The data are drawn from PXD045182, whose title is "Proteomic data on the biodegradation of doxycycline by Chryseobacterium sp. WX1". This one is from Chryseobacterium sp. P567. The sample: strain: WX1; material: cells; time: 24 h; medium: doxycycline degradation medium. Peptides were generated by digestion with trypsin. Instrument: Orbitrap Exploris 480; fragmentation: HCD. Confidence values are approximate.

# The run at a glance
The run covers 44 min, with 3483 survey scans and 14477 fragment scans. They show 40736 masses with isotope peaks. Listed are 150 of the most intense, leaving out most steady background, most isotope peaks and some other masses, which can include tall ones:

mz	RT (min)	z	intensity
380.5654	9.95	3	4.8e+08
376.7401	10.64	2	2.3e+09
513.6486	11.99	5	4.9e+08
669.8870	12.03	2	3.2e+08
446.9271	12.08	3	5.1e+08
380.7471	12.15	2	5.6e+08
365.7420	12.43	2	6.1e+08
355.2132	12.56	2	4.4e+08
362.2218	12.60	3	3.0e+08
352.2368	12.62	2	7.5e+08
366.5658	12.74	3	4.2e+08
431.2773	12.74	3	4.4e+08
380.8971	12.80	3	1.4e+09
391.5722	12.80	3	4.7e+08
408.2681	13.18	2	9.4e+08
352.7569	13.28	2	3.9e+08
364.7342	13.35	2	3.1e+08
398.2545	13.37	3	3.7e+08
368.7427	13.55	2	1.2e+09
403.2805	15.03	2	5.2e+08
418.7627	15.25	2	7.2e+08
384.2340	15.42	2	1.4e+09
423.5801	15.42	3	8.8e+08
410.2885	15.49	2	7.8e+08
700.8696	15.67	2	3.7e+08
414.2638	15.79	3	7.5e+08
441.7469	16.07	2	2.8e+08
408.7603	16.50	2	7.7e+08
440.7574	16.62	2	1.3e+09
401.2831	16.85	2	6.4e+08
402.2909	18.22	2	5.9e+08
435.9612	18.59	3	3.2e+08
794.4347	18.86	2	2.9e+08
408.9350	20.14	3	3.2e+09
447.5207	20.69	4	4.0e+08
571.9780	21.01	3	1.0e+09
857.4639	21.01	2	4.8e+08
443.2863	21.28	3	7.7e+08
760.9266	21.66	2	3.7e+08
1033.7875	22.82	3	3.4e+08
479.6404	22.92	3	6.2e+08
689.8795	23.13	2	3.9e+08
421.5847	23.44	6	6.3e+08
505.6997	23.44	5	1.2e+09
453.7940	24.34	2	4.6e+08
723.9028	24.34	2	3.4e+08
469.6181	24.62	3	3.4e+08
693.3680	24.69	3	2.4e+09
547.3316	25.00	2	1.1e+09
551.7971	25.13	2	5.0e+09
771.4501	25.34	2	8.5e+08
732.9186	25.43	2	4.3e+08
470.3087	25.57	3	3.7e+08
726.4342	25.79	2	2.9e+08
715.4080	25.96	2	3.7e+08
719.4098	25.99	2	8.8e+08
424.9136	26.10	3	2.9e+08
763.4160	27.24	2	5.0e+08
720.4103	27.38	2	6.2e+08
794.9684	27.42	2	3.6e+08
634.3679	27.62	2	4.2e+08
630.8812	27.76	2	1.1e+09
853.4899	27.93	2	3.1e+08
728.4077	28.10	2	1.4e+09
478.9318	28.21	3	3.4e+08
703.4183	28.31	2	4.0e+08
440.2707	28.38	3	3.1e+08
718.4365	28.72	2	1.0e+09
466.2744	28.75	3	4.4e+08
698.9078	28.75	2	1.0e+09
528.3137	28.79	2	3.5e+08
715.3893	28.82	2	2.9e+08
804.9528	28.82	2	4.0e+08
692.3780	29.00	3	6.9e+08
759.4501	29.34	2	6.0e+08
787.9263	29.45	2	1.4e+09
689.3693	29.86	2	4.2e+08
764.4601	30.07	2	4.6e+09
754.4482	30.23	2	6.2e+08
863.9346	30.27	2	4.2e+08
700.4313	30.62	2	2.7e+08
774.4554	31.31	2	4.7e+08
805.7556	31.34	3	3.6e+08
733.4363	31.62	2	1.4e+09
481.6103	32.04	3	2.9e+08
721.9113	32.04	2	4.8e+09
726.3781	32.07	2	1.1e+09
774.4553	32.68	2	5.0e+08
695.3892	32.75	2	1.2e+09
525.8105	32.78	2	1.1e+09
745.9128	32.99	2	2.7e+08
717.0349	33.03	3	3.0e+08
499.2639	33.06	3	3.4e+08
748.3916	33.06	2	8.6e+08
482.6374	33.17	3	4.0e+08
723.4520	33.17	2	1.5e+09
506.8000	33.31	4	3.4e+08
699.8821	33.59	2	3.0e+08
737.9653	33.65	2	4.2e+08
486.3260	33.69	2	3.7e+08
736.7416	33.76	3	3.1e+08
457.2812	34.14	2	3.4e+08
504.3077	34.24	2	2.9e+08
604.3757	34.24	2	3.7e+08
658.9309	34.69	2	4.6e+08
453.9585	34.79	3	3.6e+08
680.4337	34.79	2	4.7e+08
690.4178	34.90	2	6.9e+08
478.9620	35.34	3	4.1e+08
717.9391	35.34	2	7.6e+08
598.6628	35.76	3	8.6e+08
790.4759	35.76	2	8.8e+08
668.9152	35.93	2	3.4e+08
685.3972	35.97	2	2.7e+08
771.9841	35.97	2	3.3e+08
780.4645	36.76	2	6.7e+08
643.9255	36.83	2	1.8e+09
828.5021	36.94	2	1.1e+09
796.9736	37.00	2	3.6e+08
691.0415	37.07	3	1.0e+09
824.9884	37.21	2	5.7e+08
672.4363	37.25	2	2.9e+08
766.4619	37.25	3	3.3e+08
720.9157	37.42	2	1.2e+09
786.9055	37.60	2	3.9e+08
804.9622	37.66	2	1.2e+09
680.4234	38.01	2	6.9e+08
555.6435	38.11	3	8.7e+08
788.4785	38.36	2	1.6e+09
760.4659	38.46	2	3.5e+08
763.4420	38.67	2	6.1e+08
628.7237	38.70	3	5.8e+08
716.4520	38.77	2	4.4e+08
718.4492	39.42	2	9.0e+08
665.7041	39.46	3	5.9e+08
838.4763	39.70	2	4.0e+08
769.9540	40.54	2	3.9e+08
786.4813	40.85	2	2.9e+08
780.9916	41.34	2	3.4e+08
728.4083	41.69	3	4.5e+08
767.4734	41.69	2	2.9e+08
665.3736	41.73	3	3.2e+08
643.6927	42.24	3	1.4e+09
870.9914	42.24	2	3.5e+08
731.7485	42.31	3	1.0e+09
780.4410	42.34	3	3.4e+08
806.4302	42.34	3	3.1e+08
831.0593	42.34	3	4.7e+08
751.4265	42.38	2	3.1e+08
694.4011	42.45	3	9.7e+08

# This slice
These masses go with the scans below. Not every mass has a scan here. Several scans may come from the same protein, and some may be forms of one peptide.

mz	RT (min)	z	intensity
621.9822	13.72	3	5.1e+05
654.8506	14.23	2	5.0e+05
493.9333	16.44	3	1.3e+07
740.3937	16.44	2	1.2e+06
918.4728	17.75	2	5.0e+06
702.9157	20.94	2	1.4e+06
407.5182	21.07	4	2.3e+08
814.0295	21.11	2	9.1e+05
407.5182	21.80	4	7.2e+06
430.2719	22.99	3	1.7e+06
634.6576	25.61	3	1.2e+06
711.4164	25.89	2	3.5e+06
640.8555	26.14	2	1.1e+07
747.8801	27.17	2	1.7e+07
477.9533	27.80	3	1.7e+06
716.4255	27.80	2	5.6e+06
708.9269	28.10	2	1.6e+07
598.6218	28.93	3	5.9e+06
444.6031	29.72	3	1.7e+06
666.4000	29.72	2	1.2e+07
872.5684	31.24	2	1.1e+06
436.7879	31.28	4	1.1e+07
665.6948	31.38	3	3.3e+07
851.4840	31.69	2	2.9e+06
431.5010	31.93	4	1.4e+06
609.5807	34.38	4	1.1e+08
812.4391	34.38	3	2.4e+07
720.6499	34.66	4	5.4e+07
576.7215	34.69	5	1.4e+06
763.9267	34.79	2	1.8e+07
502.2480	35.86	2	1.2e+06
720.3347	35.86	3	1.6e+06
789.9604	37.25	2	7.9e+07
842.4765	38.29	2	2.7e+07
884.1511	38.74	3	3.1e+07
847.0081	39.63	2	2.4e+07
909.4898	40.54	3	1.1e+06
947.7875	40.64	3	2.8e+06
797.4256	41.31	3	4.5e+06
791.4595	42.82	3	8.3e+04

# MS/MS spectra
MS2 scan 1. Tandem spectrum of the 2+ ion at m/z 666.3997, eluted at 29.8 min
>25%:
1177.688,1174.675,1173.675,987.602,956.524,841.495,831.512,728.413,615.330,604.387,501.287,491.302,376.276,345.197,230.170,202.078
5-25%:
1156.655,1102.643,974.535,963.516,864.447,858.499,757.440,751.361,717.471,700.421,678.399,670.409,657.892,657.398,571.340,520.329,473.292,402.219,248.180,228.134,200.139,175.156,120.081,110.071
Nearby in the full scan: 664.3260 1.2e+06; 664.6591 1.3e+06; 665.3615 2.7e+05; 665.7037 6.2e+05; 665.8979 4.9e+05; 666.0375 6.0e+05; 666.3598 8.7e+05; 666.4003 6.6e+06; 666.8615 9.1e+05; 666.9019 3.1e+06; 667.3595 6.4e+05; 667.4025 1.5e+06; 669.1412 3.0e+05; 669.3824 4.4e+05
First choice: [+229.1629]-DGVNLIDK[+229.1629]
Match confidence: 99%
Next best: nothing close
Source protein: MvdD family ATP-grasp ribosomal peptide maturase (EU348_03705, A0A411DIW1, Chryseobacterium indologenes)
Ions assigned: internal NL-CO at 200.139; internal NL at 228.134; tag ion at 230.170; b1 at 345.197; y1 at 376.276; b2 at 402.219; a3 at 473.292; y2 at 491.302; b3 at 501.287; y3 at 604.387; b4 at 615.330; parent-H2O++ at 657.398; parent-NH3++ at 657.892; a5 at 700.421; y4 at 717.471; b5 at 728.413; y5 at 831.512; b6 at 841.495; b7 at 956.524; y7 at 987.602

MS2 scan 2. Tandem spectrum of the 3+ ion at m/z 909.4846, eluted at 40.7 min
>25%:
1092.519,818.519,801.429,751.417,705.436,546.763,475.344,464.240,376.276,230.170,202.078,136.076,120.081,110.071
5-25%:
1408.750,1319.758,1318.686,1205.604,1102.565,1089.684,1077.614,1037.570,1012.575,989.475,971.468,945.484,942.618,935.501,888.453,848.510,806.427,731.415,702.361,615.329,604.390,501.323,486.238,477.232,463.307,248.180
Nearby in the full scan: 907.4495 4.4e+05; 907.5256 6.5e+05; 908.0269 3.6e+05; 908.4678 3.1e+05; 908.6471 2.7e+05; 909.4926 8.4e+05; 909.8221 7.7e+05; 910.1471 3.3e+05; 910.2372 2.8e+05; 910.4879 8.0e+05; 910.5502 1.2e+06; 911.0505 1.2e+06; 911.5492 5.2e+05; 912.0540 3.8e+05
First choice: [+229.1629]-ENAASVSGM[+15.9949]LLTTEC[+57.0215]VITEVK[+229.1629]
Match confidence: 99%
Next best: nothing close
Source protein: Chaperonin GroEL (groL, A0A411DKB4, Chryseobacterium indologenes)
Ions assigned: tag ion at 230.170; y1 at 376.276; y2 at 475.344; y3 at 604.390; b4 at 615.329; b5 at 702.361; y4 at 705.436; b6 at 801.429; y5 at 818.519; b8 at 945.484; y7 at 1077.614; b9 at 1092.519; b10 at 1205.604; b11 at 1318.686; y10 at 1408.750

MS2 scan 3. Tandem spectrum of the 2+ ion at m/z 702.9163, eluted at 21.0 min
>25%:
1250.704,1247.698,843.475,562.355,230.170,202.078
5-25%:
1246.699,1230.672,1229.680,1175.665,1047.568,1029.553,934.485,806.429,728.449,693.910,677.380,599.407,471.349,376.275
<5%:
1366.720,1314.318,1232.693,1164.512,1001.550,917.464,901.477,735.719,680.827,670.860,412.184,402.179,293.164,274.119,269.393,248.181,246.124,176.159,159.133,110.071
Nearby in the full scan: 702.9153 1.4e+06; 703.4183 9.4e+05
First choice: K[+229.1629]LQEDWK[+229.1629]
Match confidence: 70%
Next best: [+229.1629]-KLQEDWK[+229.1629] [25%]
Too few site-determining ions to place the modification firmly.
Source protein: DUF349 domain-containing protein (EU348_14245, A0A411DPI9, Chryseobacterium indologenes)
Ions assigned, assuming the first: tag ion at 230.170; y1 at 376.275; b2 at 471.349; y2 at 562.355; b3 at 599.407; y3 at 677.380; parent-H2O++ at 693.910; b4 at 728.449; y4 at 806.429; b5 at 843.475; y5-NH3 at 917.464; y5 at 934.485; b6 at 1029.553; y6 at 1047.568

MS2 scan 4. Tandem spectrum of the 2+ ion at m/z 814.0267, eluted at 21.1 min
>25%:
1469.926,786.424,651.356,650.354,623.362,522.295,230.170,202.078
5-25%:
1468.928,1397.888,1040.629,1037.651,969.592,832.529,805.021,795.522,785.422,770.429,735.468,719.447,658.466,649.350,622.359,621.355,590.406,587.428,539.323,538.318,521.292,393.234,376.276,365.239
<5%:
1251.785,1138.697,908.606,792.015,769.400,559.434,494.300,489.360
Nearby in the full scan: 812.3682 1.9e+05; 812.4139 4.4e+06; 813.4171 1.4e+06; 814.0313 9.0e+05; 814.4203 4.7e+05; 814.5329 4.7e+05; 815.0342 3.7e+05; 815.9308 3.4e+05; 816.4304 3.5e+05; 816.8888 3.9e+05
First choice: [+229.1629]-K[+229.1629]AHLETLK[+229.1629]
Match confidence: 99%
Next best: nothing close
Source protein: DUF349 domain-containing protein (EU348_14245, A0A411DPI9, Chryseobacterium indologenes)
Ions assigned: tag ion at 230.170; y1 at 376.276; y2 at 489.360; a1 at 559.434; b1 at 587.428; y3 at 590.406; b2 at 658.466; y4 at 719.447; b3 at 795.522; parent-H2O++ at 805.021; y5 at 832.529; b4 at 908.606; y6 at 969.592; b5 at 1037.651; y7 at 1040.629; b6 at 1138.697; b7 at 1251.785

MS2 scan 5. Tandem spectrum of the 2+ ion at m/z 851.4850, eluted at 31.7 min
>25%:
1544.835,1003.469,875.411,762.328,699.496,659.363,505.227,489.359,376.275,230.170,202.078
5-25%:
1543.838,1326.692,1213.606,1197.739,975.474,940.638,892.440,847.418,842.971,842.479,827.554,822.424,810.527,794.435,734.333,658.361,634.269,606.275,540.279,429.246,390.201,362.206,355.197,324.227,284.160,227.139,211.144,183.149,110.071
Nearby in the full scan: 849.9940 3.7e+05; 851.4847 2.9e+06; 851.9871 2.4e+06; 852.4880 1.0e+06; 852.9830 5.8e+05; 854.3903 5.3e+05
First choice: [+229.1629]-C[+57.0215]DEQLQPILK[+229.1629]
Match confidence: 99%
Next best: nothing close
Source protein: Glycosyltransferase (EG352_12725, A0A1Z3W525, Chryseobacterium indologenes)
Ions assigned: internal PI-CO at 183.149; internal PI at 211.144; tag ion at 230.170; internal PIL at 324.227; a1 at 362.206; y1 at 376.275; b1 at 390.201; y2 at 489.359; b2 at 505.227; a3 at 606.275; b3 at 634.269; y4 at 699.496; a4 at 734.333; b4 at 762.328; y5-NH3 at 810.527; y5 at 827.554; parent-H2O++ at 842.479; parent-NH3++ at 842.971; a5 at 847.418; b5 at 875.411; y6 at 940.638; a6 at 975.474; b6 at 1003.469; y8 at 1197.739; b8 at 1213.606; b9 at 1326.692

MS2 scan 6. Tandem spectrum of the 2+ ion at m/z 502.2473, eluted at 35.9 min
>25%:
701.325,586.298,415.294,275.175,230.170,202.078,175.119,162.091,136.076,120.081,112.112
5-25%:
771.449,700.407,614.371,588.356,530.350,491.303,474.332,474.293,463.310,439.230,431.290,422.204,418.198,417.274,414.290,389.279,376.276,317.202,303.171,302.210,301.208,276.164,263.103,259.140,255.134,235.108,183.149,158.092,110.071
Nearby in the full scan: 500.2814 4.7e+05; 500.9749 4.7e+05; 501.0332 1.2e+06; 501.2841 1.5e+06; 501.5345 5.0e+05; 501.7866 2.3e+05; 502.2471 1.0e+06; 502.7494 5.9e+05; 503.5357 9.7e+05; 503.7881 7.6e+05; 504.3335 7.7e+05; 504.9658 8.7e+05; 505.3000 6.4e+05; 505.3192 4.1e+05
First choice: unknown

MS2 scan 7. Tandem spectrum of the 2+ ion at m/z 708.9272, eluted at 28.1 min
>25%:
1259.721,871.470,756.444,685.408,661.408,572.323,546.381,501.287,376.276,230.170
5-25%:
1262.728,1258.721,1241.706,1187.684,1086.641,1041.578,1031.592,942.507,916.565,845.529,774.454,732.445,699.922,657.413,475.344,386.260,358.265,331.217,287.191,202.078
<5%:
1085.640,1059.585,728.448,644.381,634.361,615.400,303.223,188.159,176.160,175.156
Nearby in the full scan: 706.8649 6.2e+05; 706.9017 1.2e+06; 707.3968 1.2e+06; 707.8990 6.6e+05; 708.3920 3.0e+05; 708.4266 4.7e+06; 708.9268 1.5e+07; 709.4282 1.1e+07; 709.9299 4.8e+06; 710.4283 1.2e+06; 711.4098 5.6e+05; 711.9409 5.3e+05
First choice: [+229.1629]-GVDALAN[+0.9840]AVK[+229.1629]
Match confidence: 99%
Next best: nothing close
Source protein: Chaperonin GroEL (groL, A0A411DKB4, Chryseobacterium indologenes)
Ions assigned: tag ion at 230.170; b1 at 287.191; a2 at 358.265; y1 at 376.276; b2 at 386.260; y2 at 475.344; b3 at 501.287; y3 at 546.381; b4 at 572.323; y4-NH3 at 644.381; a5 at 657.413; y4 at 661.408; b5 at 685.408; parent-H2O++ at 699.922; a6 at 728.448; y5 at 732.445; b6 at 756.444; y6 at 845.529; b7 at 871.470; y7 at 916.565; b8 at 942.507; y8 at 1031.592; b9 at 1041.578

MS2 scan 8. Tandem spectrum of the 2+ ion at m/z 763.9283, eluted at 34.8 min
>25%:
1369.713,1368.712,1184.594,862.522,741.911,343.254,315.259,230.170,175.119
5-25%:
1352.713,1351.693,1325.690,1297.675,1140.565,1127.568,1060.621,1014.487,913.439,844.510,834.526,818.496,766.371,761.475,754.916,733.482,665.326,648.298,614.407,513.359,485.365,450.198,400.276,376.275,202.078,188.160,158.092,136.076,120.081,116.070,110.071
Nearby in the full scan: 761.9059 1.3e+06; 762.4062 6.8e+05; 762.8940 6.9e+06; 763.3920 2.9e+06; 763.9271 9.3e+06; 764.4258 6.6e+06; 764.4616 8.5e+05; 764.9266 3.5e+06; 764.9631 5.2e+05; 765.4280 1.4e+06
First choice: [+229.1629]-IGLTFTPTYER
Match confidence: 90%
Next best: nothing close
Source protein: Lrp/AsnC family transcriptional regulator (EG352_00500, A0A1Z3VYL9, Chryseobacterium indologenes)
Ions assigned: Imm-F at 120.081; Imm-Y at 136.076; y1-NH3 at 158.092; y1 at 175.119; tag ion at 230.170; a1 at 315.259; b1 at 343.254; b2 at 400.276; y3-NH3 at 450.198; a3 at 485.365; b3 at 513.359; b4 at 614.407; y5-NH3 at 648.298; y5 at 665.326; a5 at 733.482; parent-H2O++ at 754.916; b5 at 761.475; y6 at 766.371; a6 at 834.526; b6-H2O at 844.510; b6 at 862.522; y7 at 913.439; y8 at 1014.487; b8 at 1060.621; y9 at 1127.568; y10 at 1184.594

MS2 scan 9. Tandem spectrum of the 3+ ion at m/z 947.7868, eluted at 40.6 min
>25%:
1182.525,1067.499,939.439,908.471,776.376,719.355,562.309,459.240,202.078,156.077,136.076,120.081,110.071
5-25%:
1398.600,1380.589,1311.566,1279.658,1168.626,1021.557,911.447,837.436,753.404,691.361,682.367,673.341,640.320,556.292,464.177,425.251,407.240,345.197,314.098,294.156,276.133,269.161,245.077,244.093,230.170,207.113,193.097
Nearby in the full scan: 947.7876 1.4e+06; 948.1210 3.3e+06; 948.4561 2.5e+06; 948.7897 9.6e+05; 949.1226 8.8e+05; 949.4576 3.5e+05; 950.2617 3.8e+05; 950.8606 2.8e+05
First choice: unknown

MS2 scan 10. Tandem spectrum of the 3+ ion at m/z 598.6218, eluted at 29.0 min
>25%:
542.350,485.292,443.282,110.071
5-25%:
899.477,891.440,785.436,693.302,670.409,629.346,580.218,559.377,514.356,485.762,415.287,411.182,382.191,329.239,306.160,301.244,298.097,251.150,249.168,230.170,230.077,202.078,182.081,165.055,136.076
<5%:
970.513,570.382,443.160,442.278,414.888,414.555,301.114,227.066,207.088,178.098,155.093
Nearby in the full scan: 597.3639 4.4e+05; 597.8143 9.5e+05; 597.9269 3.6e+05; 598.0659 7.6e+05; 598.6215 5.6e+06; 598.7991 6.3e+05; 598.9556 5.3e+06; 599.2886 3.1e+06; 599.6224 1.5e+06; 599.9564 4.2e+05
First choice: [+229.1629]-VNVQDNAMLHC[+57.0215]TY
Match confidence: 99%
Next best: nothing close
Source protein: Gamma carbonic anhydrase family protein (EG352_11335, A0A1Z3W4E7, Chryseobacterium indologenes)
Ions assigned: Imm-H at 110.071; Imm-Y at 136.076; y1 at 182.081; internal DN at 230.077; tag ion at 230.170; internal LH at 251.150; internal HC[+57.0215] at 298.097; internal DNA at 301.114; a1 at 301.244; b1 at 329.239; internal MLH at 382.191; internal LHC[+57.0215] at 411.182; a2 at 415.287; y3 at 443.160; b2 at 443.282; a3 at 514.356; b3 at 542.350; y4 at 580.218; b4 at 670.409; y5 at 693.302; b5 at 785.436; b6 at 899.477; b7 at 970.513

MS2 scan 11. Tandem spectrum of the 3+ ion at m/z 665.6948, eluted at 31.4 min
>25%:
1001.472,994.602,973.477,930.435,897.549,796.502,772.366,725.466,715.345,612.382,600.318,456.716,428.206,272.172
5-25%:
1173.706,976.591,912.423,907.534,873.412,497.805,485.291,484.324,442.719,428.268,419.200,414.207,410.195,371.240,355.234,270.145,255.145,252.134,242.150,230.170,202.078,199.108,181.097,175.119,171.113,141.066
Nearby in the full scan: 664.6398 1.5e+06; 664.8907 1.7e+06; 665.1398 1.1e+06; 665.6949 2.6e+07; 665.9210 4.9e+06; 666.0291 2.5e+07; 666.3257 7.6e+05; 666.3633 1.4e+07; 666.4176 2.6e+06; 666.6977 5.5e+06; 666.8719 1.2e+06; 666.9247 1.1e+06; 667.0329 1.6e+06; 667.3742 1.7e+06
First choice: [+229.1629]-PTGDDGTGAPTAIQIVPR
Match confidence: 80%
Next best: [+229.1629]-PTGDDGTGAPTALQIVPR [15%]
Mass alone cannot separate the I and L versions.
Source protein: NTF2-like N-terminal transpeptidase (EU348_18255, A0A411DRM0, Chryseobacterium indologenes)
Ions assigned, assuming the first: internal PT-CO at 171.113; y1 at 175.119; internal PT-H2O at 181.097; internal PT at 199.108; tag ion at 230.170; internal IQ at 242.150; internal APT-H2O at 252.134; y2-NH3 at 255.145; internal APT at 270.145; y2 at 272.172; internal IQI at 355.234; y3 at 371.240; b2 at 428.268; y4 at 484.324; b3 at 485.291; y9++ at 497.805; b4 at 600.318; y5 at 612.382; b5 at 715.345; y6 at 725.466; b6 at 772.366; y7 at 796.502; b7 at 873.412; y8 at 897.549; b8-H2O at 912.423; b8 at 930.435; a9 at 973.477; y9-H2O at 976.591; y9 at 994.602; b9 at 1001.472

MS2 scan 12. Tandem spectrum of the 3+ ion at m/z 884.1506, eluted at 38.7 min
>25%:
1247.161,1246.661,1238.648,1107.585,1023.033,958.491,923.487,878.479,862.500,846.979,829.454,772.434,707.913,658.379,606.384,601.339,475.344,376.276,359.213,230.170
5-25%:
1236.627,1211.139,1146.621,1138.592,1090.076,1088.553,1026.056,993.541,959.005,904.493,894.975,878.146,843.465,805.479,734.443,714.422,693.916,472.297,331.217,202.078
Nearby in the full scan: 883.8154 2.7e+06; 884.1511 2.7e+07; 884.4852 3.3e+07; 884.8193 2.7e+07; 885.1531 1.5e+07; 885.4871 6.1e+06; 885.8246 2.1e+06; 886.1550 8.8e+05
First choice: [+229.1629]-EIELEDK[+229.1629]VENMGAQMVK[+229.1629]
Match confidence: 99%
Next best: nothing close
Source protein: Chaperonin GroEL (groL, A0A411DKB4, Chryseobacterium indologenes)
Ions assigned: tag ion at 230.170; a1 at 331.217; b1 at 359.213; y1 at 376.276; b2 at 472.297; y2 at 475.344; b3 at 601.339; y3 at 606.384; b7++ at 658.379; b8++ at 707.913; b4 at 714.422; y4 at 734.443; b9++ at 772.434; y5 at 805.479; b10++ at 829.454; b5 at 843.465; y11++ at 846.979; y6 at 862.500; parent-H2O+++ at 878.146; parent-NH3+++ at 878.479; b11++ at 894.975; y12++ at 904.493; b12++ at 923.487; b6 at 958.491; b13++ at 959.005; y7 at 993.541; b14++ at 1023.033; b15++ at 1088.553; y15++ at 1090.076; y8 at 1107.585; y16++ at 1146.621; y9 at 1236.627

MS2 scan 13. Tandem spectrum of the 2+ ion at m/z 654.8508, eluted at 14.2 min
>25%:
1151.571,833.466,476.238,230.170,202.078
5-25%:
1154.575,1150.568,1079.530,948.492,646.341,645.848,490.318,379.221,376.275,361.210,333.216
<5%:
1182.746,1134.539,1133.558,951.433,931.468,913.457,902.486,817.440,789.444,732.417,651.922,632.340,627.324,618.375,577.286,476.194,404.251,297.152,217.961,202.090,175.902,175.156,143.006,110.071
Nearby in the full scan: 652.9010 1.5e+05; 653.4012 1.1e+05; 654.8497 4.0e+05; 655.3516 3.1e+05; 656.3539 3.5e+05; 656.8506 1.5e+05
First choice: [+229.1629]-MN[+0.9840]TNQNK[+229.1629]
Match confidence: 99%
Next best: nothing close
Source protein: Octanoyltransferase (lipB, A0A411DLQ5, Chryseobacterium indologenes)
Ions assigned: tag ion at 230.170; a1 at 333.216; b1 at 361.210; y1 at 376.275; b2 at 476.238; y2 at 490.318; b3 at 577.286; y3 at 618.375; parent-H2O++ at 645.848; parent-NH3++ at 646.341; y4 at 732.417; y5 at 833.466; y6-NH3 at 931.468; y6 at 948.492

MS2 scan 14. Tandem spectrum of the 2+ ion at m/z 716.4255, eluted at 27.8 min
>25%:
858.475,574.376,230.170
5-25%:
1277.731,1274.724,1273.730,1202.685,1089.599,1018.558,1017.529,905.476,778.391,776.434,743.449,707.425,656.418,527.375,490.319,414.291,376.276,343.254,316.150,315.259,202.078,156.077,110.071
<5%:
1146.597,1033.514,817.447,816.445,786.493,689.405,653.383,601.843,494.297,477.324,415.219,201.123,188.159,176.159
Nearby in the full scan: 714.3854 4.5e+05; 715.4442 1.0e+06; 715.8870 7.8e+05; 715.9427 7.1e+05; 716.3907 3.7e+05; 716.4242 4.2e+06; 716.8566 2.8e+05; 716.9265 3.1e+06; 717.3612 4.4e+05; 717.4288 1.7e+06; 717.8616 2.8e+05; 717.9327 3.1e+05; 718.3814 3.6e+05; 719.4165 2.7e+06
First choice: [+229.1629]-IALESDPTK[+229.1629]
Match confidence: 99%
Next best: nothing close
Source protein: L-serine dehydratase (AOB46_03555, A0A0N0IYG4, Chryseobacterium indologenes)
Ions assigned: tag ion at 230.170; a1 at 315.259; b1 at 343.254; y1 at 376.276; b2 at 414.291; y2 at 477.324; b3 at 527.375; y3 at 574.376; b4 at 656.418; y4 at 689.405; parent-H2O++ at 707.425; b5 at 743.449; y5 at 776.434; b6 at 858.475; y6 at 905.476; y7 at 1018.558; y8 at 1089.599

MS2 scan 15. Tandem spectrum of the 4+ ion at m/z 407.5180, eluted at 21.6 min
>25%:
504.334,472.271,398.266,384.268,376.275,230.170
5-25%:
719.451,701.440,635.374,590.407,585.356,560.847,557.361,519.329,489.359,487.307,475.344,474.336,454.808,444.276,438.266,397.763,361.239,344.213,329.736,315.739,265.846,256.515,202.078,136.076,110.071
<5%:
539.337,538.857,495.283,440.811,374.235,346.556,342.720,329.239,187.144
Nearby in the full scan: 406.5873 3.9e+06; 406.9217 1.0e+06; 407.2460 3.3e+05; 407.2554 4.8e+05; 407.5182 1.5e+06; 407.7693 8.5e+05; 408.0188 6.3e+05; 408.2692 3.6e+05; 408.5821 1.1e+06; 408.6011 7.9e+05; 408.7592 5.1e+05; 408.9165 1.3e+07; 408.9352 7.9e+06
Same neutral mass as scan 4, in a different charge state. Recurring here: that scan's y1, y2, y3 and y4.
First choice: [+229.1629]-K[+229.1629]AHLETLK[+229.1629]
Match confidence: 99%
Next best: nothing close
Source protein: DUF349 domain-containing protein (EU348_14245, A0A411DPI9, Chryseobacterium indologenes)
Ions assigned: Imm-H at 110.071; tag ion at 230.170; b3+++ at 265.846; b2++ at 329.736; b5+++ at 346.556; y1 at 376.275; b3++ at 398.266; b4++ at 454.808; y2 at 489.359; b5++ at 519.329; b6-H2O++ at 560.847; y3 at 590.407; y4-H2O at 701.440; y4 at 719.451

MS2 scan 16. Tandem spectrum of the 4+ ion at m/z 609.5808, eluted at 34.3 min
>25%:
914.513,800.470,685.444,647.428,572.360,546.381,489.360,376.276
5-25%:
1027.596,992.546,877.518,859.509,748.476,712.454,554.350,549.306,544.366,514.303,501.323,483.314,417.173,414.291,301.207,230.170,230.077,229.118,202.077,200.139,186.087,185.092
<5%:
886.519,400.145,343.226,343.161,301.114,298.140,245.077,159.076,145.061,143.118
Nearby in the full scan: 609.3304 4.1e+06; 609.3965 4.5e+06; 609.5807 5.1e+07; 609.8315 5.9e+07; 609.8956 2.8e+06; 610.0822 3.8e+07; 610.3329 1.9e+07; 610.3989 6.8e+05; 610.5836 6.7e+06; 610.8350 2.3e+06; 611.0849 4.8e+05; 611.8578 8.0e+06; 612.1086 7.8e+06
First choice: [+229.1629]-AISALDNLSGSNADETTGIK[+229.1629]
Match confidence: 99%
Next best: nothing close
Source protein: Chaperonin GroEL (groL, A0A411DKB4, Chryseobacterium indologenes)
Ions assigned: internal SG at 145.061; internal SA at 159.076; internal NA at 186.087; internal LD at 229.118; internal DN at 230.077; tag ion at 230.170; internal DE at 245.077; internal NAD at 301.114; b1 at 301.207; internal LDN at 343.161; y1 at 376.276; b2 at 414.291; b3-H2O at 483.314; y2 at 489.360; b3 at 501.323; a4 at 544.366; y3 at 546.381; b4-H2O at 554.350; b4 at 572.360; y4 at 647.428; b5 at 685.444; y5 at 748.476; b6 at 800.470; y6-H2O at 859.509; y6 at 877.518; a7 at 886.519; b7 at 914.513; y7 at 992.546; b8 at 1027.596

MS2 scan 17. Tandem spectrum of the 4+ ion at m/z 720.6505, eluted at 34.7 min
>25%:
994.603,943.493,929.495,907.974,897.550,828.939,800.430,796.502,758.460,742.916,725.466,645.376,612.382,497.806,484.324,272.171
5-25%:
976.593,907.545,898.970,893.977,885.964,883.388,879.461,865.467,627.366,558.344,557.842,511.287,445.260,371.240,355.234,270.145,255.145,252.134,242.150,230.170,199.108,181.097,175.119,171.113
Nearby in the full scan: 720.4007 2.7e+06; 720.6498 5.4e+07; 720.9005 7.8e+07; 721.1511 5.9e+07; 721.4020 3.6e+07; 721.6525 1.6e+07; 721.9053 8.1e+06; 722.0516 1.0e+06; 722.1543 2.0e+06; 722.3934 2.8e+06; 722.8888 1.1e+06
First choice: [+229.1629]-AGSLSLVTRPTGDDGTGAPTAIQIVPR
Match confidence: 99%
Next best: nothing close
Source protein: NTF2-like N-terminal transpeptidase (EU348_18255, A0A411DRM0, Chryseobacterium indologenes)
Ions assigned: internal PT-CO at 171.113; y1 at 175.119; internal PT-H2O at 181.097; internal PT at 199.108; tag ion at 230.170; internal IQ at 242.150; internal APT-H2O at 252.134; y2-NH3 at 255.145; internal APT at 270.145; y2 at 272.171; internal IQI at 355.234; y3 at 371.240; b3 at 445.260; y4 at 484.324; y9++ at 497.806; internal PTAIQ at 511.287; b9++ at 557.842; b4 at 558.344; y5 at 612.382; b5-H2O at 627.366; b5 at 645.376; y6 at 725.466; b13++ at 742.916; b6 at 758.460; y7 at 796.502; b14++ at 800.430; b15++ at 828.939; b16++ at 879.461; y8 at 897.550; b17-H2O++ at 898.970; b17++ at 907.974; b18++ at 943.493; y9-H2O at 976.593; y9 at 994.603

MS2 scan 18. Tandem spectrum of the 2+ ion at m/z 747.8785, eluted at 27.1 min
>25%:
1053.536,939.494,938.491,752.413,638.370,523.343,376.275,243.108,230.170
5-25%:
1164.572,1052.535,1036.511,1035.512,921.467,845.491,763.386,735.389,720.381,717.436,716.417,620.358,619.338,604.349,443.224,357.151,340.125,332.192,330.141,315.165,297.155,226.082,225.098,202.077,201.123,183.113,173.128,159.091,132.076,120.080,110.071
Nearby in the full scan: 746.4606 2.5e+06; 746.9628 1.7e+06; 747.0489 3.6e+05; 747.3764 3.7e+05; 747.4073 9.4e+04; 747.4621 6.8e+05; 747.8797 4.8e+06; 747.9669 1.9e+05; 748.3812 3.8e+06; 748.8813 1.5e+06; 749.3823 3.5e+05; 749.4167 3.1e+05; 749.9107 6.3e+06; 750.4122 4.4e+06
First choice: LSNQNWNDFK[+229.1629]
Match confidence: 99%
Next best: nothing close
Source protein: DUF349 domain-containing protein (EU348_14245, A0A411DPI9, Chryseobacterium indologenes)
Ions assigned: Imm-F at 120.080; Imm-W at 159.091; a2 at 173.128; b2-H2O at 183.113; b2 at 201.123; tag ion at 230.170; internal NQ at 243.108; b3-H2O at 297.155; b3 at 315.165; internal SNQ at 330.141; internal NQN at 357.151; y1 at 376.275; b4 at 443.224; y2 at 523.343; y3-H2O at 620.358; y3 at 638.370; y4-NH3 at 735.389; y4 at 752.413; y5-NH3 at 921.467; y5 at 938.491; y6-NH3 at 1035.512; y6 at 1052.535

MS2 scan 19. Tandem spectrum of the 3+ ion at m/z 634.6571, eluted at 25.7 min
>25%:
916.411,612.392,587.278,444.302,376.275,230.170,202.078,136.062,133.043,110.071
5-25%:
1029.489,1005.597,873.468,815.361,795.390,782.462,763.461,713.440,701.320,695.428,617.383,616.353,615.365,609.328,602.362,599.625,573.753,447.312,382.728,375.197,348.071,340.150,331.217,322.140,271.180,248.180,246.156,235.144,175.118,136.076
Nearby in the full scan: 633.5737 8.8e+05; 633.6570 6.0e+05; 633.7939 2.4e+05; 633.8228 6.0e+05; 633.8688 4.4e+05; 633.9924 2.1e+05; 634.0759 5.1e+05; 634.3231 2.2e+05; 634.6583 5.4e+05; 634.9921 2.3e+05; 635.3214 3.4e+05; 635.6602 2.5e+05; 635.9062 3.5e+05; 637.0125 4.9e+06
First choice: [+229.1629]-TIPATC[+57.0215]LTNNPDEAR
Match confidence: 99%
Next best: nothing close
Source protein: MvdD family ATP-grasp ribosomal peptide maturase (EU348_03705, A0A411DIW1, Chryseobacterium indologenes)
Ions assigned: Imm-C(cam) at 133.043; y1 at 175.118; tag ion at 230.170; y2 at 246.156; b1 at 331.217; y3 at 375.197; b2 at 444.302; y5 at 587.278; b4 at 612.392; b5-H2O at 695.428; y6 at 701.320; b5 at 713.440; y7 at 815.361; b6 at 873.468; y8 at 916.411; y9 at 1029.489

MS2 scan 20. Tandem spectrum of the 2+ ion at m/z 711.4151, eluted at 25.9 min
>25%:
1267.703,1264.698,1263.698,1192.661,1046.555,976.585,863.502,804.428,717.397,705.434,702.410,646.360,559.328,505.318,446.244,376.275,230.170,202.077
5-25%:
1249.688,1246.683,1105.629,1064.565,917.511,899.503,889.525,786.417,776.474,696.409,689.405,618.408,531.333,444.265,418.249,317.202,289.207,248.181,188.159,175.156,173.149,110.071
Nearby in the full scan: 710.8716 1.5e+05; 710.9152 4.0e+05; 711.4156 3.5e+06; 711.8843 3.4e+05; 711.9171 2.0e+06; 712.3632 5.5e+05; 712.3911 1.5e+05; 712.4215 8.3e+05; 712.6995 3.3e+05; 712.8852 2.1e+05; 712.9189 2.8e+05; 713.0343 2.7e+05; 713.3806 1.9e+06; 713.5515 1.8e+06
First choice: [+229.1629]-SELSASIEK[+229.1629]
Match confidence: 99%
Next best: nothing close
Source protein: DUF349 domain-containing protein (EU348_14245, A0A411DPI9, Chryseobacterium indologenes)
Ions assigned: tag ion at 230.170; a1 at 289.207; b1 at 317.202; y1 at 376.275; a2 at 418.249; b2 at 446.244; y2 at 505.318; a3 at 531.333; b3 at 559.328; y3 at 618.408; b4 at 646.360; a5 at 689.405; parent-H2O++ at 702.410; y4 at 705.434; b5 at 717.397; y5 at 776.474; b6-H2O at 786.417; b6 at 804.428; y6 at 863.502; b7-H2O at 899.503; b7 at 917.511; y7 at 976.585; b8 at 1046.555; y8 at 1105.629

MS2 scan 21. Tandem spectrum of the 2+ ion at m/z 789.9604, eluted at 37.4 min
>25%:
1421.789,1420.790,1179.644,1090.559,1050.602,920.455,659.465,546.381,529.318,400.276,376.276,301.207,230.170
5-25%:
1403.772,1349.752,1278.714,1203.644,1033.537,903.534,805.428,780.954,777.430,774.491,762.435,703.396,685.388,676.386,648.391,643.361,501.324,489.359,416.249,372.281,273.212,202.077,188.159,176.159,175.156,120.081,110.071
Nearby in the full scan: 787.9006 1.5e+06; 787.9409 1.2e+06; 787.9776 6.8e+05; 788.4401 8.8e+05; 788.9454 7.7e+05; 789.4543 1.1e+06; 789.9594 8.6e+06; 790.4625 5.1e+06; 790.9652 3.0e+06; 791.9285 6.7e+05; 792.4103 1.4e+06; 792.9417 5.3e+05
First choice: [+229.1629]-AVEFEDLGIK[+229.1629]
Match confidence: 99%
Next best: nothing close
Source protein: Octanoyltransferase (lipB, A0A411DLQ5, Chryseobacterium indologenes)
Ions assigned: Imm-F at 120.081; tag ion at 230.170; a1 at 273.212; b1 at 301.207; a2 at 372.281; y1 at 376.276; b2 at 400.276; y2 at 489.359; a3 at 501.324; b3 at 529.318; y3 at 546.381; a4 at 648.391; y4 at 659.465; b4 at 676.386; y5 at 774.491; a5 at 777.430; parent-H2O++ at 780.954; b5 at 805.428; y6 at 903.534; b6 at 920.455; b7 at 1033.537; y7 at 1050.602; b8 at 1090.559; y8 at 1179.644; b9 at 1203.644; y9 at 1278.714

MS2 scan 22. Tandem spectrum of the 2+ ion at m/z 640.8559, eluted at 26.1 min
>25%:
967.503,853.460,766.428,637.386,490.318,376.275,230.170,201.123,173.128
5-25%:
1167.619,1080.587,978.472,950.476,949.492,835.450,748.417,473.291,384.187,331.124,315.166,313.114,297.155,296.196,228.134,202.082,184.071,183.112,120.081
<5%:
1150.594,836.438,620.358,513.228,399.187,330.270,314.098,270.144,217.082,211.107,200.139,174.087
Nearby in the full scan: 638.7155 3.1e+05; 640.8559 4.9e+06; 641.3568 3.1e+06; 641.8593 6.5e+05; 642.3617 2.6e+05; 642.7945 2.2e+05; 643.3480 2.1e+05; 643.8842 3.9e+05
First choice: ISINSEFNK[+229.1629]
Match confidence: 99%
Next best: nothing close
Source protein: DUF349 domain-containing protein (EU348_14245, A0A411DPI9, Chryseobacterium indologenes)
Ions assigned: Imm-F at 120.081; a2 at 173.128; internal NS-CO at 174.087; b2-H2O at 183.112; internal NS-H2O at 184.071; internal IN-CO at 200.139; b2 at 201.123; internal NS at 202.082; internal SE at 217.082; internal IN at 228.134; tag ion at 230.170; b3-H2O at 296.196; internal SIN-H2O at 297.155; internal NSE-H2O at 313.114; internal SIN at 315.166; internal NSE at 331.124; y1 at 376.275; y2-NH3 at 473.291; y2 at 490.318; y3-NH3 at 620.358; y3 at 637.386; y4-H2O at 748.417; y4 at 766.428; y5-H2O at 835.450; y5-NH3 at 836.438; y5 at 853.460; y6-H2O at 949.492; y6-NH3 at 950.476; y6 at 967.503; y7 at 1080.587; y8-NH3 at 1150.594; y8 at 1167.619

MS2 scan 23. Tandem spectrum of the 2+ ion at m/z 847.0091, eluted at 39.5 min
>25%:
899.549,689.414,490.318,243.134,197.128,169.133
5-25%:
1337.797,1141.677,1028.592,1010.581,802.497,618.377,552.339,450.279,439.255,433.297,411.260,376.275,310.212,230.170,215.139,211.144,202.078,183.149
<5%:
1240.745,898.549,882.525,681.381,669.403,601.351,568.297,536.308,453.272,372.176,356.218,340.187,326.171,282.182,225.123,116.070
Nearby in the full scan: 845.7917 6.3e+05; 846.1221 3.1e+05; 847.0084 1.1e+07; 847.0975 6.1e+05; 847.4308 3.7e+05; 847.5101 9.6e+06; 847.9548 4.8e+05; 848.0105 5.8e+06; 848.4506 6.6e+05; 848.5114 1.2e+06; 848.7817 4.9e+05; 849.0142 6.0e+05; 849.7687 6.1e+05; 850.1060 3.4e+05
First choice: ELLPVLEPIAQGGK[+229.1629]
Match confidence: 99%
Next best: nothing close
Source protein: Chaperonin GroEL (groL, A0A411DKB4, Chryseobacterium indologenes)
Ions assigned: internal PV-CO at 169.133; internal LP-CO at 183.149; internal PV at 197.128; internal LP at 211.144; a2 at 215.139; b2-H2O at 225.123; tag ion at 230.170; b2 at 243.134; internal PIA at 282.182; internal LPV at 310.212; internal LEP at 340.187; b3 at 356.218; y1 at 376.275; y2 at 433.297; internal PVLE at 439.255; y7++ at 450.279; b4 at 453.272; y3 at 490.318; internal PVLEP at 536.308; b5 at 552.339; y4-NH3 at 601.351; y4 at 618.377; y11++ at 669.403; y5 at 689.414; y6 at 802.497; y7-NH3 at 882.525; y7 at 899.549; y8-H2O at 1010.581; y8 at 1028.592; y9 at 1141.677; y10 at 1240.745; y11 at 1337.797

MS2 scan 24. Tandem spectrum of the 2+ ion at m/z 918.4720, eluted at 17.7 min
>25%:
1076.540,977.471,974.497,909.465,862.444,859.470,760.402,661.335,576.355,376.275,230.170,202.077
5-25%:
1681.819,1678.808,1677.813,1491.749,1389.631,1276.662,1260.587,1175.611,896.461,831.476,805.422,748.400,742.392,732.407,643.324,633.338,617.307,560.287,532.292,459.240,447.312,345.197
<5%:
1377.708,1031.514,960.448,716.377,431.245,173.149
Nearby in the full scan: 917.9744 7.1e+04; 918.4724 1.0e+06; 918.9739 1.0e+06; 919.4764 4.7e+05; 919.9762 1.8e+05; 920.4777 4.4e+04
First choice: [+229.1629]-DNTTVVN[+0.9840]GGGDEAK[+229.1629]
Match confidence: 99%
Next best: nothing close
Source protein: Chaperonin GroEL (groL, A0A411DKB4, Chryseobacterium indologenes)
Ions assigned: tag ion at 230.170; b1 at 345.197; y1 at 376.275; a2 at 431.245; y2 at 447.312; b2 at 459.240; a3 at 532.292; b3 at 560.287; y3 at 576.355; a4 at 633.338; b4-H2O at 643.324; b4 at 661.335; a5 at 732.407; b5-H2O at 742.392; y5 at 748.400; b5 at 760.402; y6 at 805.422; a6 at 831.476; b6 at 859.470; y7 at 862.444; parent-H2O++ at 909.465; y8-NH3 at 960.448; b7 at 974.497; y8 at 977.471; b8 at 1031.514; y9 at 1076.540; y10 at 1175.611; b11 at 1260.587; y11 at 1276.662; y12 at 1377.708; b12 at 1389.631; y13 at 1491.749

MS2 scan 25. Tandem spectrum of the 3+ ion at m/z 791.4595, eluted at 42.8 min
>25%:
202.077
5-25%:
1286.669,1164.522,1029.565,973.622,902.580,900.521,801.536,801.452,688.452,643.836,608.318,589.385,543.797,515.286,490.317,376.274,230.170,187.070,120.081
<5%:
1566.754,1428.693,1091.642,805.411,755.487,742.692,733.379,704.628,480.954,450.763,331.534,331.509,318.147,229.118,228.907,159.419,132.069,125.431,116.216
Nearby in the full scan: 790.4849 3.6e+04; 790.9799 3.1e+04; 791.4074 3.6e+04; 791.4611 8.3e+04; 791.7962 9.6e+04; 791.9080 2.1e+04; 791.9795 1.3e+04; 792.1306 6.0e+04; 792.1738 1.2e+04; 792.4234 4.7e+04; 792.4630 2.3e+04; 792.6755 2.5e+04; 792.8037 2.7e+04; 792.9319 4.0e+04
First choice: [+229.1629]-IISEEVEGEALATLVVNK[+229.1629]
Match confidence: 99%
Next best: nothing close
Source protein: Chaperonin GroEL (groL, A0A411DKB4, Chryseobacterium indologenes)
Ions assigned: tag ion at 230.170; y1 at 376.274; y2 at 490.317; y3 at 589.385; y4 at 688.452; b5 at 801.452; y5 at 801.536; b6 at 900.521; y6 at 902.580; y7 at 973.622; b7 at 1029.565; b10 at 1286.669

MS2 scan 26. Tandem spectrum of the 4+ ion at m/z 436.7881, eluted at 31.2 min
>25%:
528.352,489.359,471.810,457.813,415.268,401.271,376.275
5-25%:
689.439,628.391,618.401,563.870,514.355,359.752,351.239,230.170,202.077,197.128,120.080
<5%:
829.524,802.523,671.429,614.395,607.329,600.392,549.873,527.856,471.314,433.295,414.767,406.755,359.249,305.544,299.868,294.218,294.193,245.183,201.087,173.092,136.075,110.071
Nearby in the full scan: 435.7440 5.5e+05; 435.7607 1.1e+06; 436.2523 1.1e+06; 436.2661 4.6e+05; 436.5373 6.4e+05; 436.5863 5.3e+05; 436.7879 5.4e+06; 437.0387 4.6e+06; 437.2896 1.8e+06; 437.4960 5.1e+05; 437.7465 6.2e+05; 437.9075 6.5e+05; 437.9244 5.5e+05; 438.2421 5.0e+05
First choice: [+229.1629]-K[+229.1629]NQIIAEIK[+229.1629]
Match confidence: 95%
Next best: [+229.1629]-K[+229.1629]NQLIAEIK[+229.1629] [5%]
Mass alone cannot separate the I and L versions.
Source protein: a variant or close relative of DUF349 domain-containing protein (EU348_14245, A0A411DPI9, Chryseobacterium indologenes)
Ions assigned, assuming the first: internal AE-CO at 173.092; internal AE at 201.087; tag ion at 230.170; y2++ at 245.183; b1++ at 294.218; b2++ at 351.239; y1-NH3 at 359.249; y1 at 376.275; b3-NH3++ at 406.755; b3++ at 415.268; b4++ at 471.810; y2 at 489.359; b5++ at 528.352; b6++ at 563.870; y3-H2O at 600.392; y3 at 618.401; b7++ at 628.391; y4-H2O at 671.429; y4 at 689.439; y5 at 802.523; b3 at 829.524

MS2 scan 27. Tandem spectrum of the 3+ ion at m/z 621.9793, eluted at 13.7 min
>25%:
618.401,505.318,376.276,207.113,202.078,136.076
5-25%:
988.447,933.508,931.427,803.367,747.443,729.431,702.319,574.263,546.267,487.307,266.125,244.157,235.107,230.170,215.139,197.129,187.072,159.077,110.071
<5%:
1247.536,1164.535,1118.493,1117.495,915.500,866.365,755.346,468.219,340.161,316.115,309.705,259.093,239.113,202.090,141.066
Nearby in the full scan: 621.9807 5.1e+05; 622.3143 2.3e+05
First choice: YATTHQTQGEELEK[+229.1629]
Match confidence: 99%
Next best: nothing close
Source protein: ATP-grasp domain-containing protein (EU348_07500, A0A411DL99, Chryseobacterium indologenes)
Ions assigned: Imm-H at 110.071; Imm-Y at 136.076; internal GE-CO at 159.077; internal GE at 187.072; a2 at 207.113; tag ion at 230.170; b2 at 235.107; internal TH at 239.113; y2-H2O++ at 244.157; internal EE at 259.093; internal HQ at 266.125; y3++ at 309.705; internal GEE at 316.115; internal TTH at 340.161; y1 at 376.276; internal TTHQ at 468.219; y2-H2O at 487.307; y2 at 505.318; a5 at 546.267; b5 at 574.263; y3 at 618.401; b6 at 702.319; y4-H2O at 729.431; y4 at 747.443; b7 at 803.367; y6-H2O at 915.500; b8 at 931.427; y6 at 933.508; b9 at 988.447; b10 at 1117.495; b10 isotope at 1118.493

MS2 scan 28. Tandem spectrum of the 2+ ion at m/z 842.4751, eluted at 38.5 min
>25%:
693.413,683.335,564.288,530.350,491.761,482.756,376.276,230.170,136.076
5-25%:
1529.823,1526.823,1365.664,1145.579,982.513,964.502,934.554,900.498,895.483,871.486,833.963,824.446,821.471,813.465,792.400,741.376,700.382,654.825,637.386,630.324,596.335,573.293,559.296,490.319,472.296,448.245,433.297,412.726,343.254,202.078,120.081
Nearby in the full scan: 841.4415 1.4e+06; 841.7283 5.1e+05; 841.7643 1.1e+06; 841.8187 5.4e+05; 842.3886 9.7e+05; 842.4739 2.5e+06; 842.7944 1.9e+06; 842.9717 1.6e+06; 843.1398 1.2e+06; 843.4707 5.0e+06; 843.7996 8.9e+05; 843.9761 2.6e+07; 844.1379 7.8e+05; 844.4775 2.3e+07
First choice: [+229.1629]-LENNLSFFNK[+229.1629]
Match confidence: 99%
Next best: nothing close
Source protein: DUF349 domain-containing protein (EU348_14245, A0A411DPI9, Chryseobacterium indologenes)
Ions assigned: Imm-F at 120.081; tag ion at 230.170; b1 at 343.254; y1 at 376.276; b2 at 472.296; y2 at 490.319; y3 at 637.386; b4 at 700.382; b5 at 813.465; parent-NH3++ at 833.963; y5 at 871.486; b6 at 900.498

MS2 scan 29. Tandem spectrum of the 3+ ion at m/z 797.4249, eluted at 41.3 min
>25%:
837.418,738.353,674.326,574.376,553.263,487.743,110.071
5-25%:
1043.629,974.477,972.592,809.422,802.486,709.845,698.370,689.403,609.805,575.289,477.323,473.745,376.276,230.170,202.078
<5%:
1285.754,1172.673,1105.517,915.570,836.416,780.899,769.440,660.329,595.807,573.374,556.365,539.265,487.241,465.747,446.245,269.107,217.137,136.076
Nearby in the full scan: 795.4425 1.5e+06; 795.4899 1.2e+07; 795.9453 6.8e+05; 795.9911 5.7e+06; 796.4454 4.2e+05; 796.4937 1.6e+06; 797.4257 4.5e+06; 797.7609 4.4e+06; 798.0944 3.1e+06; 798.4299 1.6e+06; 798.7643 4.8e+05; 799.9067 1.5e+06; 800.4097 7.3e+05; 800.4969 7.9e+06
First choice: [+229.1629]-TDEYVHMLEAGIIDPTK[+229.1629]
Match confidence: 99%
Next best: nothing close
Source protein: Chaperonin GroEL (groL, A0A411DKB4, Chryseobacterium indologenes)
Ions assigned: Imm-H at 110.071; Imm-Y at 136.076; tag ion at 230.170; internal HM at 269.107; y1 at 376.276; b2 at 446.245; y2 at 477.323; b6++ at 487.743; b7++ at 553.263; y3-H2O at 556.365; y3 at 574.376; b3 at 575.289; b8++ at 609.805; b9++ at 674.326; y4 at 689.403; b10++ at 709.845; b4 at 738.353; y5 at 802.486; a5 at 809.422; b5 at 837.418; y6 at 915.570; y7 at 972.592; b6 at 974.477; y8 at 1043.629; b7 at 1105.517; y9 at 1172.673; y10 at 1285.754

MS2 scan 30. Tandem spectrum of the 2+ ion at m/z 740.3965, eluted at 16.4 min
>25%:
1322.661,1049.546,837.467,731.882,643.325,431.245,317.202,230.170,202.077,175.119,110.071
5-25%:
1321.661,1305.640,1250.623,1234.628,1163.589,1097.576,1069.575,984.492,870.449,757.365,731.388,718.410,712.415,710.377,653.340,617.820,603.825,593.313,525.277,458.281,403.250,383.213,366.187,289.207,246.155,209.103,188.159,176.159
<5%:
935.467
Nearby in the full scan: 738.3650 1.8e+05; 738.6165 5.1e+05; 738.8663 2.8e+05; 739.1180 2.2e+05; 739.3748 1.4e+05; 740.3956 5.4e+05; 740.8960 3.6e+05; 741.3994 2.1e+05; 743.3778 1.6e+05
First choice: [+229.1629]-SNPDGGINLHAR
Match confidence: 99%
Next best: nothing close
Source protein: RluA family pseudouridine synthase (EU348_13215, A0A411DNY7, Chryseobacterium indologenes)
Ions assigned: Imm-H at 110.071; y1 at 175.119; internal HA at 209.103; tag ion at 230.170; y2 at 246.155; a1 at 289.207; b1 at 317.202; y3-NH3 at 366.187; y3 at 383.213; a2 at 403.250; b2 at 431.245; y10++ at 525.277; y5-NH3 at 593.313; b10++ at 617.820; b4 at 643.325; b11++ at 653.340; parent-H2O++ at 731.388; parent-NH3++ at 731.882; b6 at 757.365; y8 at 837.467; b7 at 870.449; y9-NH3 at 935.467; b8 at 984.492; y10 at 1049.546; a9 at 1069.575; b9 at 1097.576; y11 at 1163.589; b10 at 1234.628

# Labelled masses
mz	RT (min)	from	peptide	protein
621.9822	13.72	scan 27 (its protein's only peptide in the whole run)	YATTHQTQGEELEK[+229.1629]	ATP-grasp domain-containing protein (A0A411DL99) (rests on one peptide)
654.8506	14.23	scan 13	[+229.1629]-MN[+0.9840]TNQNK[+229.1629]	lipB
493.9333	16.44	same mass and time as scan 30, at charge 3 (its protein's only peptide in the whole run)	[+229.1629]-SNPDGGINLHAR	RluA family pseudouridine synthase (A0A411DNY7) (rests on one peptide)
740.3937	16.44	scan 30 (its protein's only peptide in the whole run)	[+229.1629]-SNPDGGINLHAR	RluA family pseudouridine synthase (A0A411DNY7) (rests on one peptide)
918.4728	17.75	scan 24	[+229.1629]-DNTTVVN[+0.9840]GGGDEAK[+229.1629]	groL
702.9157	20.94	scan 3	K[+229.1629]LQEDWK[+229.1629] (site uncertain)	DUF349 domain-containing protein (A0A411DPI9)
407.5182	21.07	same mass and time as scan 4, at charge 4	[+229.1629]-K[+229.1629]AHLETLK[+229.1629]	DUF349 domain-containing protein (A0A411DPI9)
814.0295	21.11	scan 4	[+229.1629]-K[+229.1629]AHLETLK[+229.1629]	DUF349 domain-containing protein (A0A411DPI9)
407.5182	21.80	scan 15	[+229.1629]-K[+229.1629]AHLETLK[+229.1629]	DUF349 domain-containing protein (A0A411DPI9)
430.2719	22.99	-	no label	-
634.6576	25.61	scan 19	[+229.1629]-TIPATC[+57.0215]LTNNPDEAR	MvdD family ATP-grasp ribosomal peptide maturase (A0A411DIW1)
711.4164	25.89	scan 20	[+229.1629]-SELSASIEK[+229.1629]	DUF349 domain-containing protein (A0A411DPI9)
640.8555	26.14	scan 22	ISINSEFNK[+229.1629]	DUF349 domain-containing protein (A0A411DPI9)
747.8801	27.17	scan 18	LSNQNWNDFK[+229.1629]	DUF349 domain-containing protein (A0A411DPI9)
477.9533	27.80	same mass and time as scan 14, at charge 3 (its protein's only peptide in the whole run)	[+229.1629]-IALESDPTK[+229.1629]	L-serine dehydratase (A0A0N0IYG4) (rests on one peptide)
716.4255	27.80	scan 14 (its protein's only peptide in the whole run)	[+229.1629]-IALESDPTK[+229.1629]	L-serine dehydratase (A0A0N0IYG4) (rests on one peptide)
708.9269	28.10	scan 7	[+229.1629]-GVDALAN[+0.9840]AVK[+229.1629]	groL
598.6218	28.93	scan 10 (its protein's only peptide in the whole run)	[+229.1629]-VNVQDNAMLHC[+57.0215]TY	Gamma carbonic anhydrase family protein (A0A1Z3W4E7) (rests on one peptide)
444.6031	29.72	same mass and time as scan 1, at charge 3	[+229.1629]-DGVNLIDK[+229.1629]	MvdD family ATP-grasp ribosomal peptide maturase (A0A411DIW1)
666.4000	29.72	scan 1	[+229.1629]-DGVNLIDK[+229.1629]	MvdD family ATP-grasp ribosomal peptide maturase (A0A411DIW1)
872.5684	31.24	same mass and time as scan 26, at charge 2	[+229.1629]-K[+229.1629]NQIIAEIK[+229.1629]	a variant or close relative of DUF349 domain-containing protein (A0A411DPI9)
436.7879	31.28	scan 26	[+229.1629]-K[+229.1629]NQIIAEIK[+229.1629]	a variant or close relative of DUF349 domain-containing protein (A0A411DPI9)
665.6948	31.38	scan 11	[+229.1629]-PTGDDGTGAPTAIQIVPR (I or L uncertain)	NTF2-like N-terminal transpeptidase (A0A411DRM0)
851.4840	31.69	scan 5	[+229.1629]-C[+57.0215]DEQLQPILK[+229.1629]	Glycosyltransferase (A0A1Z3W525)
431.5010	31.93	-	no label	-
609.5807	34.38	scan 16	[+229.1629]-AISALDNLSGSNADETTGIK[+229.1629]	groL
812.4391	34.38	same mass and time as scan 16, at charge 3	[+229.1629]-AISALDNLSGSNADETTGIK[+229.1629]	groL
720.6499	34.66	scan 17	[+229.1629]-AGSLSLVTRPTGDDGTGAPTAIQIVPR	NTF2-like N-terminal transpeptidase (A0A411DRM0)
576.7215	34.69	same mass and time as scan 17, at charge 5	[+229.1629]-AGSLSLVTRPTGDDGTGAPTAIQIVPR	NTF2-like N-terminal transpeptidase (A0A411DRM0)
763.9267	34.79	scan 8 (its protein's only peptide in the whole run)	[+229.1629]-IGLTFTPTYER	Lrp/AsnC family transcriptional regulator (A0A1Z3VYL9) (rests on one peptide)
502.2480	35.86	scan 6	no label	-
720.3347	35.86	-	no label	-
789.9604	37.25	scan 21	[+229.1629]-AVEFEDLGIK[+229.1629]	lipB
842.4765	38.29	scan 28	[+229.1629]-LENNLSFFNK[+229.1629]	DUF349 domain-containing protein (A0A411DPI9)
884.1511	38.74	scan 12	[+229.1629]-EIELEDK[+229.1629]VENMGAQMVK[+229.1629]	groL
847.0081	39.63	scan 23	ELLPVLEPIAQGGK[+229.1629]	groL
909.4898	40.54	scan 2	[+229.1629]-ENAASVSGM[+15.9949]LLTTEC[+57.0215]VITEVK[+229.1629]	groL
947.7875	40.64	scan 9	no label	-
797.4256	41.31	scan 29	[+229.1629]-TDEYVHMLEAGIIDPTK[+229.1629]	groL
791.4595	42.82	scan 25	[+229.1629]-IISEEVEGEALATLVVNK[+229.1629]	groL

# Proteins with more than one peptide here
- Scans 1 and 19: 2 peptides of MvdD family ATP-grasp ribosomal peptide maturase (EU348_03705, A0A411DIW1, Chryseobacterium indologenes). These scans cover residues 141-155 and 245-252 of its 334 residues.
- Scans 2, 7, 12, 16, 23, 24, 25 and 29: 8 peptides of Chaperonin GroEL (groL, A0A411DKB4, Chryseobacterium indologenes). These scans cover residues 18-27, 58-74, 232-245, 249-266, 328-341, 422-441, 482-498 and 505-525 of its 541 residues.
- Scans 3, 4, 15, 18, 20, 22, 26 and 28: 7 peptides of DUF349 domain-containing protein (EU348_14245, A0A411DPI9, Chryseobacterium indologenes) or of its close relatives.
- Scans 11 and 17: 2 peptides of NTF2-like N-terminal transpeptidase (EU348_18255, A0A411DRM0, Chryseobacterium indologenes). These scans cover residues 130-156 of its 399 residues.
- Scans 13 and 21: 2 peptides of Octanoyltransferase (lipB, A0A411DLQ5, Chryseobacterium indologenes). These scans cover residues 1-17 of its 242 residues.